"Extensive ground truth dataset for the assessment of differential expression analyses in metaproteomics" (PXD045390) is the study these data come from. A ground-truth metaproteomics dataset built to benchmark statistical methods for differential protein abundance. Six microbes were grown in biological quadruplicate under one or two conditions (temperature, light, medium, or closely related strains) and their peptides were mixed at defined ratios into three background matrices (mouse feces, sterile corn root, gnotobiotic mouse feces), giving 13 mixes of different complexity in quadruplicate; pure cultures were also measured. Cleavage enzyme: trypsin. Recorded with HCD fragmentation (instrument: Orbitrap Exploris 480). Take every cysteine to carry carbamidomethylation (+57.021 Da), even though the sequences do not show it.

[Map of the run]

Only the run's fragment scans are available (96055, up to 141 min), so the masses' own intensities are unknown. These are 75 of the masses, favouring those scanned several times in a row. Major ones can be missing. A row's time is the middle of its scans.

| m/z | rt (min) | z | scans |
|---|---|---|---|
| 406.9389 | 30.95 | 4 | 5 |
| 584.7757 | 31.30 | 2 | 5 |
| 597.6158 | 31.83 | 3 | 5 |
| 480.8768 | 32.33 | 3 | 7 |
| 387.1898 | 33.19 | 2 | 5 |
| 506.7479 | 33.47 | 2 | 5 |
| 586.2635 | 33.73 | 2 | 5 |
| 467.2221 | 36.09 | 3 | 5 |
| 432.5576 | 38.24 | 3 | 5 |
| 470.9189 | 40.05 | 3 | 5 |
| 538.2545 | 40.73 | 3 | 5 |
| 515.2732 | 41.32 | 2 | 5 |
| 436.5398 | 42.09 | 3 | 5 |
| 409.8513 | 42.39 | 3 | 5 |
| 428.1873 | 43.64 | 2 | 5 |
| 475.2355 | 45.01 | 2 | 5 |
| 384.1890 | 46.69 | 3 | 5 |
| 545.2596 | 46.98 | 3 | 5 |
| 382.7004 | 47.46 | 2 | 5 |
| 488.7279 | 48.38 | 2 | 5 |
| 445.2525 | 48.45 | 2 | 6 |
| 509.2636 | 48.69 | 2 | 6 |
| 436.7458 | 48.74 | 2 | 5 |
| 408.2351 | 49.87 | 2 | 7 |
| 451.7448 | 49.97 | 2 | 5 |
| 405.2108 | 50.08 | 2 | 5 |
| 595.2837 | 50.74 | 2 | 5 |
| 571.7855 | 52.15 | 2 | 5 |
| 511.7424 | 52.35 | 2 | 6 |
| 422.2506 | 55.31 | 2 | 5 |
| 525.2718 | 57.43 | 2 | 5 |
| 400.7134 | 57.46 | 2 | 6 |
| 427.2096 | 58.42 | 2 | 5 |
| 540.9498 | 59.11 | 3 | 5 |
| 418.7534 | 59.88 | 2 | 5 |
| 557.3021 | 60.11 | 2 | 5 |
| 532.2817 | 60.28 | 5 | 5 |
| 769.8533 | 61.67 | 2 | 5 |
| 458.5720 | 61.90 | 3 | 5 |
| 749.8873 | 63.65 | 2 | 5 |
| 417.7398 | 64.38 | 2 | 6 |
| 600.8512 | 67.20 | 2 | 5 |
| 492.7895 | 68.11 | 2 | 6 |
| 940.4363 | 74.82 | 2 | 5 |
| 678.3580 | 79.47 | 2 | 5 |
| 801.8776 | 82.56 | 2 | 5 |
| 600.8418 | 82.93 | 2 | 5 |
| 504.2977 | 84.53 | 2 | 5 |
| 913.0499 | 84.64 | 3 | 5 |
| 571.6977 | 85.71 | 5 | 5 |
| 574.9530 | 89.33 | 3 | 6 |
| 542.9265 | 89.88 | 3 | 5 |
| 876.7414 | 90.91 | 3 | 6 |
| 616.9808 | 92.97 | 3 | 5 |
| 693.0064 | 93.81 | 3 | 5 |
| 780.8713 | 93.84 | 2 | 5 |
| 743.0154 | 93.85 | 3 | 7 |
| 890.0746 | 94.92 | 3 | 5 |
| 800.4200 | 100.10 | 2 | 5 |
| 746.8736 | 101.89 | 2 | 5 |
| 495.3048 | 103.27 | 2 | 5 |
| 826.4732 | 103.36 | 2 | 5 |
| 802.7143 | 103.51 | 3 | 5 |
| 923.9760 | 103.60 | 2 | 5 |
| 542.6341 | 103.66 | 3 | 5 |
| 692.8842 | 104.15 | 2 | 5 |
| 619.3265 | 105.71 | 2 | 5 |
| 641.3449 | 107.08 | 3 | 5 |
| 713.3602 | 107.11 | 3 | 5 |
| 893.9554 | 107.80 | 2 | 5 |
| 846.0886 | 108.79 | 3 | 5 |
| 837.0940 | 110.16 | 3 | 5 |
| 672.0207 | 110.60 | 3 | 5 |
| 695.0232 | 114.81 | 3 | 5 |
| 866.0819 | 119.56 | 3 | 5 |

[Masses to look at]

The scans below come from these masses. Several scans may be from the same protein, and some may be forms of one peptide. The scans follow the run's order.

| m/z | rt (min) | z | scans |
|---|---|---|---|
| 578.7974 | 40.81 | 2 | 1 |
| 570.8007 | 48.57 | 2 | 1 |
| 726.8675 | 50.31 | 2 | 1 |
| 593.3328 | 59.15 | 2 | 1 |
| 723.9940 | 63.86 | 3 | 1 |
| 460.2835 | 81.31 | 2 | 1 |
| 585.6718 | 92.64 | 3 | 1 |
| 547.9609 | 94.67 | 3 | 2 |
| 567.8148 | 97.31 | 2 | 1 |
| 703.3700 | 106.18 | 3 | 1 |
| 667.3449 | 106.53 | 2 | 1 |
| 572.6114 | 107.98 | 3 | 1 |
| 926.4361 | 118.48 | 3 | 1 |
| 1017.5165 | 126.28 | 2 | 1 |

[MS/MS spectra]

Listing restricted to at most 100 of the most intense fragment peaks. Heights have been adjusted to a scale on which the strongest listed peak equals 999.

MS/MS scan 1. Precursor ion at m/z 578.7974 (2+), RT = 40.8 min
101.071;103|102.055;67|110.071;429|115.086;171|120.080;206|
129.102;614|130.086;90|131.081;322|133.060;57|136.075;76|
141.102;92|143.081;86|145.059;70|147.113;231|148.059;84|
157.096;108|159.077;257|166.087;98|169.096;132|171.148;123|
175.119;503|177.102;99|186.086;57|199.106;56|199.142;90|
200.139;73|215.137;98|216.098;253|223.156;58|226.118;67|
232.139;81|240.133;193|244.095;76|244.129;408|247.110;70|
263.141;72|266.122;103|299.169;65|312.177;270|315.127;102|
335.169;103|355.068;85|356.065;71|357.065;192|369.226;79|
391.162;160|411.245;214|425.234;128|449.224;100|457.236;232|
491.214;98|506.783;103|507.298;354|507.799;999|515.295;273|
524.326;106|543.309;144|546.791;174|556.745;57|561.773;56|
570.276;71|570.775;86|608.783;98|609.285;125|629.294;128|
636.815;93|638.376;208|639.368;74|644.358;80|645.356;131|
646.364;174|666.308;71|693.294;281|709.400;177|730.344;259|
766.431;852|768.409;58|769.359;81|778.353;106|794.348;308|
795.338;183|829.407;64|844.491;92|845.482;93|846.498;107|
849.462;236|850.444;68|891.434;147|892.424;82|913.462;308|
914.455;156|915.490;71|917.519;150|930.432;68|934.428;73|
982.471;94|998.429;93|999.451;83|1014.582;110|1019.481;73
Fragment matches:
* 110.07 = Imm-H
* 145.06 = b2
* 175.12 = y1
* 226.12 = b3-H2O
* 244.13 = b3
* 299.17 = int ANI
* 312.18 = y2
* 391.16 = b4
* 411.25 = y3
* 425.23 = y8-CH4SO++
* 457.24 = y8++
* 507.30 = y4-NH3
* 524.33 = y4
* 570.28 = parent-NH3++
* 570.78 = parent-NH3++ M+1
* 638.38 = y5
* 709.40 = y6
* 766.43 = y7
* 849.46 = y8-CH4SO
* 913.46 = y8
* 982.47 = b10
Putative peptide: SGVM[Oxidation]GANIVHR
Match probability: 99%
Protein: 2-keto-3-deoxyoctonate transferase (lpcB, Q1MDQ0, Rhizobium johnstonii)

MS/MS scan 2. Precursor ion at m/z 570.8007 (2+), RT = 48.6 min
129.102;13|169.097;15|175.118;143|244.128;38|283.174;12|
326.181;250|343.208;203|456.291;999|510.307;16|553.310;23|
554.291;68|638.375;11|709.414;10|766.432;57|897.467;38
Relative to scan 1, this peptide measures about 15.99 Da lighter. Recurring here: scan 1's b3, y1, y5, y6 and y7. Moved by the same mass: that scan's y8 to 897.47.
Fragment matches:
* 175.12 = y1
* 244.13 = b3
* 638.38 = y5
* 709.41 = y6
* 766.43 = y7
* 897.47 = y8
Putative peptide: SGVMGANIVHR
Match probability: 99%
Protein: 2-keto-3-deoxyoctonate transferase (lpcB, Q1MDQ0, Rhizobium johnstonii)

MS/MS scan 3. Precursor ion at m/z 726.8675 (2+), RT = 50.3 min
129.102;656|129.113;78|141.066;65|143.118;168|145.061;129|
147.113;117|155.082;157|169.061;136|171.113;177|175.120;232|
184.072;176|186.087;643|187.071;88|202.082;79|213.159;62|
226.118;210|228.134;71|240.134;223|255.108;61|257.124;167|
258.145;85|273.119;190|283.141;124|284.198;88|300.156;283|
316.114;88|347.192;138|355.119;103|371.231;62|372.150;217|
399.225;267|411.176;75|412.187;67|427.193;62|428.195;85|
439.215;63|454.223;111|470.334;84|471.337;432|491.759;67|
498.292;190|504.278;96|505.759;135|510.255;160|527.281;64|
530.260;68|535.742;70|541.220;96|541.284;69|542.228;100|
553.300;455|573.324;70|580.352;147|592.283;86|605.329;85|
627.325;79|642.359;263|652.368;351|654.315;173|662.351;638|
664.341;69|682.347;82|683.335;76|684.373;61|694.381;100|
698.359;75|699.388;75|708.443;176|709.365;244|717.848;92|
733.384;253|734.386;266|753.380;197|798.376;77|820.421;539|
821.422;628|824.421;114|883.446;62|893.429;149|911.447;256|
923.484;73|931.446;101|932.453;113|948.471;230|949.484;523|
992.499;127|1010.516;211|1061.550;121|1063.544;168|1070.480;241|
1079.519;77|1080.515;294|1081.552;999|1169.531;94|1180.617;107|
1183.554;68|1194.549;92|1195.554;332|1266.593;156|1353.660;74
Fragment matches: no ion series assigned
Putative peptide: not identified
Part of the spectrum fits: ANADMQSAGTSLER/2 at m/z 725.83, with y1 175.12, b2 186.09, b3 257.12, b4 372.15, y4 504.28, y5 605.33, y6 662.35, y7 733.38, y8 820.42, y9 948.47, y10 1079.52, y11 1194.55

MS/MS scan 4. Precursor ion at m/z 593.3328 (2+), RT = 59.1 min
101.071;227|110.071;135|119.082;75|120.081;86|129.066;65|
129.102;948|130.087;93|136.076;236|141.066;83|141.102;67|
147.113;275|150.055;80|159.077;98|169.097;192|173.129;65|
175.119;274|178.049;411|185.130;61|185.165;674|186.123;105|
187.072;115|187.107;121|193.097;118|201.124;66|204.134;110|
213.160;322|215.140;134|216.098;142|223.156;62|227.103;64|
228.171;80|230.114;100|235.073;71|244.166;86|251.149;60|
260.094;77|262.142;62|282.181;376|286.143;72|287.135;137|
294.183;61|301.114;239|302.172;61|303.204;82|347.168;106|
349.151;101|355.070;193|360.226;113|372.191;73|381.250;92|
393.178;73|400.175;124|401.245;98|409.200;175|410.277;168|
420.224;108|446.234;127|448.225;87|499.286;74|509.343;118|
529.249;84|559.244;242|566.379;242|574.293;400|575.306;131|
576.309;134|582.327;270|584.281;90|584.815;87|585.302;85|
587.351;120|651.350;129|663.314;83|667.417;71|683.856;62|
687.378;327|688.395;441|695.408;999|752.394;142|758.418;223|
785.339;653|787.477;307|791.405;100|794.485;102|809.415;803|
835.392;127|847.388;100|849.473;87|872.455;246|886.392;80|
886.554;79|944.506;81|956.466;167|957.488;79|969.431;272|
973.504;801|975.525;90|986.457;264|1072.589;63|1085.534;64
Fragment matches:
* 101.07 = Imm-Q
* 175.12 = y1
* 185.17 = a2
* 213.16 = b2
* 287.14 = y2-NH3
* 446.23 = y4
* 499.29 = b5
* 574.29 = y5
* 584.82 = parent-NH3++
* 687.38 = y6
* 758.42 = y7
* 872.46 = y8
* 973.50 = y9
Putative peptide: LVTNAIQAAER
Match probability: 99%
Protein: histidine kinase (pRL120719, Q1M398, Rhizobium johnstonii)
Apparently also in the isolation window: GDQVVTGGGLVGK/2 at m/z 593.83, with y1 147.11, y2 204.13, b3 301.11, y3 303.20, y7 587.35, y8 688.40

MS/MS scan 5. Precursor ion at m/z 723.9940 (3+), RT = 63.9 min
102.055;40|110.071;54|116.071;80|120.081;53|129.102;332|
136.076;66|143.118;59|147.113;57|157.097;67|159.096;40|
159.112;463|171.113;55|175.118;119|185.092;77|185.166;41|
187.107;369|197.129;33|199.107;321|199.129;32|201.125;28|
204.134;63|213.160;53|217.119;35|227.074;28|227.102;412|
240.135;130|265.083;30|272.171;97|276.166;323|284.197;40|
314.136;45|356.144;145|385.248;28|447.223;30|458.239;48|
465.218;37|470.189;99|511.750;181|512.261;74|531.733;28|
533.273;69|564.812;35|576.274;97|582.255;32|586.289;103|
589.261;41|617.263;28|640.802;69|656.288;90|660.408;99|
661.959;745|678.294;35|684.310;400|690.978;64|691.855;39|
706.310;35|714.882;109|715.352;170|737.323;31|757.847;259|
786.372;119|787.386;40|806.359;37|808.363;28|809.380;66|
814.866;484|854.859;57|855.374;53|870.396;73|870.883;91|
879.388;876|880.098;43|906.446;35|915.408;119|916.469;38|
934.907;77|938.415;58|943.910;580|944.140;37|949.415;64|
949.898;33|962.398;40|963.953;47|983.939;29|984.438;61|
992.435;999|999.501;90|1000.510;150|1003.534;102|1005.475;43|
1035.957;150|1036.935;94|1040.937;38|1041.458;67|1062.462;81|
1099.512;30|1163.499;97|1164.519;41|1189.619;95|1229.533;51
Fragment matches:
* 102.06 = Imm-E
* 120.08 = Imm-F
* 157.10 = int SP-CO
* 159.11 = a2
* 175.12 = y1
* 185.09 = int SP
* 187.11 = b2
* 199.11 = int PE-CO
* 227.10 = int PE
* 276.17 = y2
* 314.14 = int SPE
* 356.14 = int PEE
* 458.24 = y4-H2O
* 470.19 = int PEEN
* 511.75 = y9++
* 533.27 = y5
* 576.27 = y10++
* 640.80 = y11++
* 656.29 = b6
* 661.96 = y17+++
* 684.31 = y12++
* 757.85 = y13++
* 806.36 = y14-NH3++
* 809.38 = y7
* 814.87 = y14++
* 870.88 = y15-NH3++
* 879.39 = y15++
* 934.91 = y16-H2O++
* 943.91 = y16++
* 992.44 = y17++
* 1005.48 = y9-NH3
* 1035.96 = y18++
Putative peptide: VSPEENFSEEGRFEGAETR
Match probability: 99%
Protein: 2-keto-3-deoxyoctonate transferase (lpcB, Q1MDQ0, Rhizobium johnstonii)

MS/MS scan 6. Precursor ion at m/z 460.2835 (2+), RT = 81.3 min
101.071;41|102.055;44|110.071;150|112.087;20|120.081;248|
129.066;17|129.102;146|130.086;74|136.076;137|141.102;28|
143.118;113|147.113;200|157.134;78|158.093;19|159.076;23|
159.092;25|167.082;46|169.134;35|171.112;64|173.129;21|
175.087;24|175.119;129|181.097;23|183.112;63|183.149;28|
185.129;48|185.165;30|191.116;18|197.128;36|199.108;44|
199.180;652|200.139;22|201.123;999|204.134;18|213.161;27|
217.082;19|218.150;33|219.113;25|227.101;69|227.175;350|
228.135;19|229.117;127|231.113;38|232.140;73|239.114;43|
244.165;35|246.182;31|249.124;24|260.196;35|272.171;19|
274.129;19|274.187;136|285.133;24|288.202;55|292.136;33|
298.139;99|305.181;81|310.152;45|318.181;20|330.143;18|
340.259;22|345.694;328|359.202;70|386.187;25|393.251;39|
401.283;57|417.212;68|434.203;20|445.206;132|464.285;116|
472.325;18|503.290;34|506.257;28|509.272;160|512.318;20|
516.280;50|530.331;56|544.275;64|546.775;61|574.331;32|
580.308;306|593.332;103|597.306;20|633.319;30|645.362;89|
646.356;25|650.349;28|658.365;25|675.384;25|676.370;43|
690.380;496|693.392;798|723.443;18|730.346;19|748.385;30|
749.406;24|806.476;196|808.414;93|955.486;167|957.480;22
Fragment matches:
* 101.07 = int AG-CO
* 120.08 = Imm-F
* 129.07 = int AG
* 129.10 = y1-H2O
* 130.09 = y1-NH3
* 147.11 = y1
* 159.08 = int SA
* 199.18 = a2
* 200.14 = y2-H2O
* 201.12 = y2-NH3
* 218.15 = y2
* 227.18 = b2
* 305.18 = y3
* 340.26 = b3
* 509.27 = y5
* 580.31 = y6
* 675.38 = y7-H2O
* 676.37 = y7-NH3
* 693.39 = y7
* 806.48 = y8
Putative peptide: ILLAGFSAK
Match probability: 99%
Protein: 2-keto-3-deoxyoctonate transferase (lpcB, Q1MDQ0, Rhizobium johnstonii)
Apparently also in the isolation window: IATHFYDELIR/3 at m/z 459.91, with y1 175.12, b2 185.13, y2 288.20, y3 401.28, y4 530.33, y6 808.41, y7 955.49

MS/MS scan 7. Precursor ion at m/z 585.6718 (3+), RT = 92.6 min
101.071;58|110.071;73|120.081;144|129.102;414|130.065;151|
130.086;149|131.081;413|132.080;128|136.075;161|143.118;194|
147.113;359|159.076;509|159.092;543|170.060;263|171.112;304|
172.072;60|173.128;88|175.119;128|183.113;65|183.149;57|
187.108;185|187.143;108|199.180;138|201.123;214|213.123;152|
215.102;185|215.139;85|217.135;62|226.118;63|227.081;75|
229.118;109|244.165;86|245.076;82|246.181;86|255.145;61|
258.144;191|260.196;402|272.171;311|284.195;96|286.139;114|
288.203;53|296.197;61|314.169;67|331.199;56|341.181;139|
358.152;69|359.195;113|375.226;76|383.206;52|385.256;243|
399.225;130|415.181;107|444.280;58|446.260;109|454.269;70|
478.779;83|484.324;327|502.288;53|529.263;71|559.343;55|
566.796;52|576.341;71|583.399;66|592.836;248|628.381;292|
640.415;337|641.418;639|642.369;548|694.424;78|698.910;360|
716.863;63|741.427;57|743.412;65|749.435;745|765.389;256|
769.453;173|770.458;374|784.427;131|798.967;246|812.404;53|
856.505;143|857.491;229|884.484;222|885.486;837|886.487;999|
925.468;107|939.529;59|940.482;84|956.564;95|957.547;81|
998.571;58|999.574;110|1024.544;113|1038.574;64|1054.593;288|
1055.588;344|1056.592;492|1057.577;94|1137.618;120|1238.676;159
Fragment matches:
* 129.10 = y1-H2O
* 130.09 = y1-NH3
* 131.08 = a2
* 147.11 = y1
* 159.08 = b2
* 258.14 = b3
* 260.20 = y2
* 331.20 = a4
* 341.18 = b4-H2O
* 359.20 = b4
* 375.23 = y3
* 446.26 = y4
* 454.27 = b5-H2O
* 559.34 = y5
* 592.84 = y11++
* 642.37 = y12++
* 698.91 = y13++
* 749.44 = y14++
* 798.97 = y15++
* 856.51 = y8
Putative peptide: SAVTLVGRDPSLIADLK
Match probability: 99%
Protein: Glycerol-3-phosphate dehydrogenase [NAD(P)+] (gpsA, Q1MAQ9, Rhizobium johnstonii)
Apparently also in the isolation window: LGIDEGVVLPR/2 at m/z 584.34, with b2 171.11, y1 175.12, y2 272.17, b3 284.20, y3 385.26, b4 399.23, y4 484.32, y6 640.42, y7 769.45, y8 884.48, y10 1054.59

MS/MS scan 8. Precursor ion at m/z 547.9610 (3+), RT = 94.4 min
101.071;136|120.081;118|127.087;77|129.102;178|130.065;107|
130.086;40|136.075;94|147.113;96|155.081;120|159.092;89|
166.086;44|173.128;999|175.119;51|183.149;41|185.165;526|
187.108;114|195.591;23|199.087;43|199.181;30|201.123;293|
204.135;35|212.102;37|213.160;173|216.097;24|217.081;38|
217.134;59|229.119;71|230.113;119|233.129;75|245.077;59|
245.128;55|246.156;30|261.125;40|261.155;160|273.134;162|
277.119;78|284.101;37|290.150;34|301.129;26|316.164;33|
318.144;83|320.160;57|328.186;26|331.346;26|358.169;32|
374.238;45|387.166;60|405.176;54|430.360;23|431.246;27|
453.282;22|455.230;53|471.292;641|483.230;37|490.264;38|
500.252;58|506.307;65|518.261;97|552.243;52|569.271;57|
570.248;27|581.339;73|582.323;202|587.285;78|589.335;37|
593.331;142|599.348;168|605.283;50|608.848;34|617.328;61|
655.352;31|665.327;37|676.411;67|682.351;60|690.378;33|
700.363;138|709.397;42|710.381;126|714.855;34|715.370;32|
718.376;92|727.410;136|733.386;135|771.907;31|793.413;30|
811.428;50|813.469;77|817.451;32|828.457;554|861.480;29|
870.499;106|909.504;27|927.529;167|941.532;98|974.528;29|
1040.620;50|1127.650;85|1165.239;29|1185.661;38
Fragment matches:
* 120.08 = Imm-F
* 175.12 = y1
* 185.17 = a2
* 213.16 = b2
* 246.16 = y2
* 328.19 = b3
* 506.31 = y4
* 593.33 = y11++
* 676.41 = y6
* 715.37 = y13++
* 771.91 = y14++
* 813.47 = y7
* 870.50 = y8
* 941.53 = y9
* 1185.66 = y11
Putative peptide: VLDEPFAGHAVLFAR
Match probability: 99%
Protein: 2-keto-3-deoxyoctonate transferase (lpcB, Q1MDQ0, Rhizobium johnstonii)

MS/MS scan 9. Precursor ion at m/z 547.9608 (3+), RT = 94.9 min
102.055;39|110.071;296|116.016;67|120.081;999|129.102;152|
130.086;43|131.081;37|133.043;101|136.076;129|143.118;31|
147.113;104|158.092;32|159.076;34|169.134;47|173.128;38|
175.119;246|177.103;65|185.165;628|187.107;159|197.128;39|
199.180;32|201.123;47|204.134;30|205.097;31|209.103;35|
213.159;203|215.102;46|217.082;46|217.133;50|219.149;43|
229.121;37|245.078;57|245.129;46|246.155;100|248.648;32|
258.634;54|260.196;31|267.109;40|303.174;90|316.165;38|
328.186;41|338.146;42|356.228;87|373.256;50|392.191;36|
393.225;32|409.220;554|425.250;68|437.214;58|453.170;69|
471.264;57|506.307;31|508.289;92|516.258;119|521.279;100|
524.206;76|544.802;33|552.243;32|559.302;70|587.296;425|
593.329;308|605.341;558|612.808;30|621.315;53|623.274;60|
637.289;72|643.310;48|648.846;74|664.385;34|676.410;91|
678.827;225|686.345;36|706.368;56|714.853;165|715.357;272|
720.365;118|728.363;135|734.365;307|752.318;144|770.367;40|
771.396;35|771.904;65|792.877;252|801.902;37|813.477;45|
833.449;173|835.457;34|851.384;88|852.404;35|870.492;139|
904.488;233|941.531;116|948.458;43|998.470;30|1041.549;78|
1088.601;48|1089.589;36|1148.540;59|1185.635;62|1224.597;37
The same precursor as scan 8 and at about the same time. The peaks in common include scan 8's y6, y7, y8, y9, y11, y11++, y13++ and y14++.
Fragment matches:
* 102.06 = Imm-E
* 110.07 = Imm-H
* 120.08 = Imm-F
* 158.09 = y1-NH3
* 175.12 = y1
* 185.17 = a2
* 213.16 = b2
* 246.16 = y2
* 316.17 = int PFA
* 328.19 = b3
* 393.23 = y3
* 471.26 = y9++
* 506.31 = y4
* 544.80 = y10++
* 593.33 = y11++
* 648.85 = y12-H2O++
* 676.41 = y6
* 706.37 = y13-H2O++
* 715.36 = y13++
* 771.90 = y14++
* 813.48 = y7
* 870.49 = y8
* 941.53 = y9
* 948.46 = b9-H2O
* 1088.60 = y10
* 1185.64 = y11
Putative peptide: VLDEPFAGHAVLFAR
Match probability: 99%
Protein: 2-keto-3-deoxyoctonate transferase (lpcB, Q1MDQ0, Rhizobium johnstonii)
Apparently also in the isolation window: KGGICAFVDAEHALDPVYAR/4 at m/z 548.02, with b4 356.23, y3 409.22, y4 508.29, b5 516.26, b6 587.30, y5 605.34, y6 720.37, b7 734.37, y7 833.45, y8 904.49, y9 1041.55, b11 1148.54

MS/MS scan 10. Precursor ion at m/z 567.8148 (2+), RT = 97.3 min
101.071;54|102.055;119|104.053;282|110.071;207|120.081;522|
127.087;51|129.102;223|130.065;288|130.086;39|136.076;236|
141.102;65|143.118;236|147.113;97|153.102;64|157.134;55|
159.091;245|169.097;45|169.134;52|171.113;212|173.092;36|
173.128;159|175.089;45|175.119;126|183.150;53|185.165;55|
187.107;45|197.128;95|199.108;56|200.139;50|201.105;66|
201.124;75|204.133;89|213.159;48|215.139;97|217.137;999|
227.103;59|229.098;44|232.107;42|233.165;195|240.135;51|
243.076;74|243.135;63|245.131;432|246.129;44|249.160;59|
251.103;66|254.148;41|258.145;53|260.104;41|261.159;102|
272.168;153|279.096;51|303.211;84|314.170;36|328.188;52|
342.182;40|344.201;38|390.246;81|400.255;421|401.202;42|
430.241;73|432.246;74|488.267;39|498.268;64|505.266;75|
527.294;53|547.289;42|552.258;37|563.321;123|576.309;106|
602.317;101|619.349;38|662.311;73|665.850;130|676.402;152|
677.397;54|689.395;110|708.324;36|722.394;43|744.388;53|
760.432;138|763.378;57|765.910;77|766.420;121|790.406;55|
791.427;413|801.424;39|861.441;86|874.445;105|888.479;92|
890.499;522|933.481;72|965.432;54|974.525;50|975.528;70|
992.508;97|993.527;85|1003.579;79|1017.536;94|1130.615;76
Fragment matches:
* 104.05 = Imm-M
* 129.10 = y1-H2O
* 130.09 = y1-NH3
* 136.08 = Imm-Y
* 147.11 = y1
* 187.11 = y2-NH3
* 204.13 = y2
* 217.14 = a2
* 245.13 = b2
* 254.15 = int PVG
* 328.19 = int LVD
* 344.20 = b3
* 400.26 = y4
* 563.32 = y5
* 676.40 = y6
* 791.43 = y7
* 890.50 = y8
* 1003.58 = y9
Putative peptide: MLVDLYPVGK
Match probability: 99%
Protein: 2-keto-3-deoxyoctonate transferase (lpcB, Q1MDQ0, Rhizobium johnstonii)
Apparently also in the isolation window: VASIAELEQALADSRK/3 at m/z 567.64, with b2 171.11, b3 258.15, y2 303.21, y3 390.25, y5 576.31, y6 689.40, y7 760.43, y9 1017.54, y10 1130.62

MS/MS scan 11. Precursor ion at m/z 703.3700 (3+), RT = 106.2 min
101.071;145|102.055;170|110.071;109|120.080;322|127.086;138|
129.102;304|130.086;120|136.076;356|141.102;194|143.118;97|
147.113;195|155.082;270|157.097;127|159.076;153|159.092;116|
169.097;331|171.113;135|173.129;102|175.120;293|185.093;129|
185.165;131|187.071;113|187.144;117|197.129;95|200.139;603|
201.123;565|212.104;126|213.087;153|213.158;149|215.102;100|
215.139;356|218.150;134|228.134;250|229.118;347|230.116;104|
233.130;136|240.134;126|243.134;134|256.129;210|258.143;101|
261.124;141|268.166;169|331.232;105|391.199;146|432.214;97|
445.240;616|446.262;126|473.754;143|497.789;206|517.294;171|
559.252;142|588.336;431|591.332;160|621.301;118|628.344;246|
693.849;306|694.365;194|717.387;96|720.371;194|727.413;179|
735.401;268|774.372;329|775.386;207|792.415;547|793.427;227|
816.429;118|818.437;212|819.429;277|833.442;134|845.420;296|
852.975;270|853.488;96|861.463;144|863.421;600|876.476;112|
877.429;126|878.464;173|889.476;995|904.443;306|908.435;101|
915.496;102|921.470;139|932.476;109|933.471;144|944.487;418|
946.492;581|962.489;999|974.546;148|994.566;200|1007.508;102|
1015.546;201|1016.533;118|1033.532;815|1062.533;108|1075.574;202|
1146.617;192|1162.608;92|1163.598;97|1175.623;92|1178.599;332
Fragment matches:
* 102.06 = a1
* 110.07 = Imm-H
* 120.08 = Imm-F
* 127.09 = int GP-CO
* 129.10 = y1-H2O
* 130.09 = y1-NH3
* 143.12 = int AV-CO
* 147.11 = y1
* 155.08 = int GP
* 159.08 = int AD-CO
* 171.11 = int AV
* 185.09 = int PD-CO
* 185.17 = int VL-CO
* 187.07 = int AD
* 200.14 = y2-H2O
* 201.12 = y2-NH3
* 212.10 = int GPG
* 213.09 = int PD
* 213.16 = int VL
* 215.14 = a2
* 218.15 = y2
* 229.12 = int DI
* 240.13 = int LSG-H2O
* 243.13 = b2
* 258.14 = int LSG
* 331.23 = y3
* 432.21 = b8++
* 445.24 = y9++
* 446.26 = y4
* 473.75 = y10++
* 517.29 = y5
* 559.25 = int PGFAAD
* 588.34 = y6
* 621.30 = int PDHSIA
* 717.39 = y7-H2O
* 735.40 = y7
* 774.37 = b7-H2O
* 775.39 = y8-NH3
* 792.42 = y8
* 818.44 = y17-H2O++
* 845.42 = b8-H2O
* 863.42 = b8
* 889.48 = y9
* 944.49 = b9-H2O
* 946.49 = y10
* 962.49 = b9
* 1033.53 = y11
* 1075.57 = b10
* 1146.62 = y12
* 1162.61 = b11
Putative peptide: ELPDHSIAVLSGPGFAADIAK
Match probability: 99%
Protein: Glycerol-3-phosphate dehydrogenase [NAD(P)+] (gpsA, Q1MAQ9, Rhizobium johnstonii)

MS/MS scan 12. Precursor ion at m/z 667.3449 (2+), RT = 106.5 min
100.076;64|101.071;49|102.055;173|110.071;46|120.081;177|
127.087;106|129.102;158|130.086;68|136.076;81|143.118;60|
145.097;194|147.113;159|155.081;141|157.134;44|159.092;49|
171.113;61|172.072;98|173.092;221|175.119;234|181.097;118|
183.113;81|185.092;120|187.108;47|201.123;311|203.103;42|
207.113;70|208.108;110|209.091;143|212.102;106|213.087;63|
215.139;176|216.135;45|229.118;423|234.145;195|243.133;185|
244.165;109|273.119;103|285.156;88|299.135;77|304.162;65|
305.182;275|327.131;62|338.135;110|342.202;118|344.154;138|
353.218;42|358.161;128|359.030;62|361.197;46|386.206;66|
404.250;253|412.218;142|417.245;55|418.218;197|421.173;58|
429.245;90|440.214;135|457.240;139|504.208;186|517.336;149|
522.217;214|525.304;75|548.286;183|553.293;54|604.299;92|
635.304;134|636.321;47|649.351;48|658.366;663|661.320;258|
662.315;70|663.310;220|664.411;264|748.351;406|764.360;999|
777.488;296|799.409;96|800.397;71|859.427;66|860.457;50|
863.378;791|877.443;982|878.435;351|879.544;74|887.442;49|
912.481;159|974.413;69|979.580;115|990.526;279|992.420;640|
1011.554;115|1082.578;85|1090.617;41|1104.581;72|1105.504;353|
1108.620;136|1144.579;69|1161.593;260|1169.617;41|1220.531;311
Fragment matches:
* 102.06 = Imm-E
* 145.10 = a2
* 155.08 = b2-H2O
* 173.09 = b2
* 175.12 = y1
* 212.10 = b3-H2O
* 273.12 = int TGN
* 285.16 = int GNL
* 304.16 = y2
* 327.13 = b4-NH3
* 344.15 = b4
* 386.21 = int TGNL
* 417.25 = y3
* 429.25 = a5
* 440.21 = b5-NH3
* 457.24 = b5
* 548.29 = y4
* 553.29 = b6-NH3
* 663.31 = y5
* 764.36 = y6
* 859.43 = y7-H2O
* 877.44 = y7
* 990.53 = y8
* 1161.59 = y10
Putative peptide: ATGNLLTDMLER
Match probability: 99%
Protein: Glycerol-3-phosphate dehydrogenase [NAD(P)+] (gpsA, Q1MAQ9, Rhizobium johnstonii)
Apparently also in the isolation window: LDLEDSGWGWR/2 at m/z 667.31, with b2 229.12, b3 342.20, y2 361.20, y3 418.22, y4 604.30, y5 661.32, y6 748.35, y7 863.38, y8 992.42, y9 1105.50, y10 1220.53

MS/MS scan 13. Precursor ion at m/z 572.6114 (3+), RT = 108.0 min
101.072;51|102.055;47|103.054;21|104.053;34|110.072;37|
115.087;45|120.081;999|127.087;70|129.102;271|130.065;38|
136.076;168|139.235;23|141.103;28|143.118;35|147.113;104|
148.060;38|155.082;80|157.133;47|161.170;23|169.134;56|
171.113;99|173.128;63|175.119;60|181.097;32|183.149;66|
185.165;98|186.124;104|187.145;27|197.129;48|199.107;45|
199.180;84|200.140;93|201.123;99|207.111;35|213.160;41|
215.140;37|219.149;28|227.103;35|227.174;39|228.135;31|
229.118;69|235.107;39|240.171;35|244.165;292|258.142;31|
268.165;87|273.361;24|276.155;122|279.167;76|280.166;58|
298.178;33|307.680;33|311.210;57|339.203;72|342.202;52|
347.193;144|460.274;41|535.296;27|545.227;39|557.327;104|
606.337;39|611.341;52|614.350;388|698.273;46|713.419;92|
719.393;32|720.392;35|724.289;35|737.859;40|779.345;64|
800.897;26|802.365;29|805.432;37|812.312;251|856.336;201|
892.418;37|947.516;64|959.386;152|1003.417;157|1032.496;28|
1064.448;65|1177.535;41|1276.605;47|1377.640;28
Fragment matches: no ion series assigned
Putative peptide: no peptide assigned

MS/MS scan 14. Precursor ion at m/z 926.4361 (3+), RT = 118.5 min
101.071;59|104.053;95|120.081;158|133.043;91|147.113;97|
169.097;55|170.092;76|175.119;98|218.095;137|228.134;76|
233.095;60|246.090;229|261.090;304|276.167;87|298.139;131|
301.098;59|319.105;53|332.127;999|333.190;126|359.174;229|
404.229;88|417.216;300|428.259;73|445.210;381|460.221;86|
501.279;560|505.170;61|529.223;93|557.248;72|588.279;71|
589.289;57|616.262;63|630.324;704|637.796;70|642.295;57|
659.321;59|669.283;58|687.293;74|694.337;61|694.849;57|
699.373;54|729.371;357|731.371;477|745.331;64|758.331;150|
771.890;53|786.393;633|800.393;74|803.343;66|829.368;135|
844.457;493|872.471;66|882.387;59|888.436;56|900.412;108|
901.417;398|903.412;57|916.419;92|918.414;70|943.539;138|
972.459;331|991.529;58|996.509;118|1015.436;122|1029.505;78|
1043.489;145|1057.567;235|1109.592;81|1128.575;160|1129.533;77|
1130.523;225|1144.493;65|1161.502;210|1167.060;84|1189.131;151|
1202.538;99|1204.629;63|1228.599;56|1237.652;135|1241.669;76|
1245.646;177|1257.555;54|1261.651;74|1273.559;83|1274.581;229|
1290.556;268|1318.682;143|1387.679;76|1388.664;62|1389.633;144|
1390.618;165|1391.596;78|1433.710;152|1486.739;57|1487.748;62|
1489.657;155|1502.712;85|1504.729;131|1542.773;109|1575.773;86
Fragment matches:
* 101.07 = Imm-Q
* 104.05 = Imm-M
* 133.04 = Imm-C(cam)
* 175.12 = y1
* 218.10 = a2
* 246.09 = b2
* 276.17 = y2
* 301.10 = int CSA-H2O
* 319.11 = int CSA
* 359.17 = b3
* 404.23 = y3
* 460.22 = b4
* 501.28 = y4
* 557.25 = y11-NH3++
* 588.28 = b6
* 642.30 = b7-NH3
* 659.32 = b7
* 729.37 = y6
* 786.39 = y7
* 900.41 = b9-H2O
* 901.42 = y8
* 918.41 = b9
* 972.46 = y9
* 1015.44 = b10-H2O
* 1043.49 = y10
* 1130.52 = y11
* 1161.50 = b12
* 1257.56 = b13-NH3
* 1274.58 = b13
* 1290.56 = y12
* 1387.68 = b14
* 1389.63 = y13
* 1486.74 = b15
* 1487.75 = b15 M+1
* 1502.71 = y14
Putative peptide: NMITGAAQMDGAILVCSAADGPMPQTR selected as M+1
Match probability: 90%
Protein: Elongation factor Tu (tuf1, Q1MIE3, Rhizobium johnstonii)

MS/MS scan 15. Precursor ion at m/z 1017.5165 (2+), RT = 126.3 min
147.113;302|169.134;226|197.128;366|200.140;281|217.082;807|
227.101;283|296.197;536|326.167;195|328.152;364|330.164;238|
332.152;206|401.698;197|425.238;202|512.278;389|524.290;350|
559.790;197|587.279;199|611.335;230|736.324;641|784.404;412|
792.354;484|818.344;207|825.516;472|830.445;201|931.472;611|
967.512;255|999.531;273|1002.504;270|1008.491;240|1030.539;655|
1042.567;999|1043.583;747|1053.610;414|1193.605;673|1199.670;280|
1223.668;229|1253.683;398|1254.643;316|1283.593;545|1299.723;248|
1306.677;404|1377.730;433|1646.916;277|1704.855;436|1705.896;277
Fragment matches:
* 147.11 = y1
* 217.08 = b2
* 328.15 = int PET
* 330.16 = b3
* 784.40 = y6
* 931.47 = y7
* 1008.49 = parent-H2O++
* 1030.54 = y8
* 1193.61 = y9
* 1306.68 = y10
* 1377.73 = y11
* 1704.86 = y14
Putative peptide: SELPETALYVFFNNVYK
Match probability: 99%
Protein: 2-keto-3-deoxyoctonate transferase (lpcB, Q1MDQ0, Rhizobium johnstonii)

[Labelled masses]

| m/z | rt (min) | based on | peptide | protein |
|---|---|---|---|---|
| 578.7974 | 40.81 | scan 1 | SGVM[Oxidation]GANIVHR | lpcB |
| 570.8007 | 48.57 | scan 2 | SGVMGANIVHR | lpcB |
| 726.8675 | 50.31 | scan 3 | not assigned | - |
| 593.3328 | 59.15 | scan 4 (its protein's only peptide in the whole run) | LVTNAIQAAER | histidine kinase (Q1M398) (rests on one peptide) |
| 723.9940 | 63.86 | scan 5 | VSPEENFSEEGRFEGAETR | lpcB |
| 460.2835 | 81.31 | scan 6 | ILLAGFSAK | lpcB |
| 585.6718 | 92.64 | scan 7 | SAVTLVGRDPSLIADLK | gpsA |
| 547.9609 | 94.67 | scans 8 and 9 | VLDEPFAGHAVLFAR | lpcB |
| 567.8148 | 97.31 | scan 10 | MLVDLYPVGK | lpcB |
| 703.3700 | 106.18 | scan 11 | ELPDHSIAVLSGPGFAADIAK | gpsA |
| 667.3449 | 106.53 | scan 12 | ATGNLLTDMLER | gpsA |
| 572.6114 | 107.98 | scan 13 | not assigned | - |
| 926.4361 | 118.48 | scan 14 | NMITGAAQMDGAILVCSAADGPMPQTR selected as M+1 | tuf1 |
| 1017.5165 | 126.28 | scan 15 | SELPETALYVFFNNVYK | lpcB |

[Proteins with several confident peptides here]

- Scans 1, 2, 5, 6, 8, 9, 10 and 15: 6 peptides of 2-keto-3-deoxyoctonate transferase (lpcB, Q1MDQ0, Rhizobium johnstonii). These scans cover residues 52-94, 117-135, 142-151 and 172-180 of its 289 residues.
- Scans 7, 11 and 12: 3 peptides of Glycerol-3-phosphate dehydrogenase [NAD(P)+] (gpsA, Q1MAQ9, Rhizobium johnstonii). These scans cover residues 27-43 and 112-144 of its 327 residues.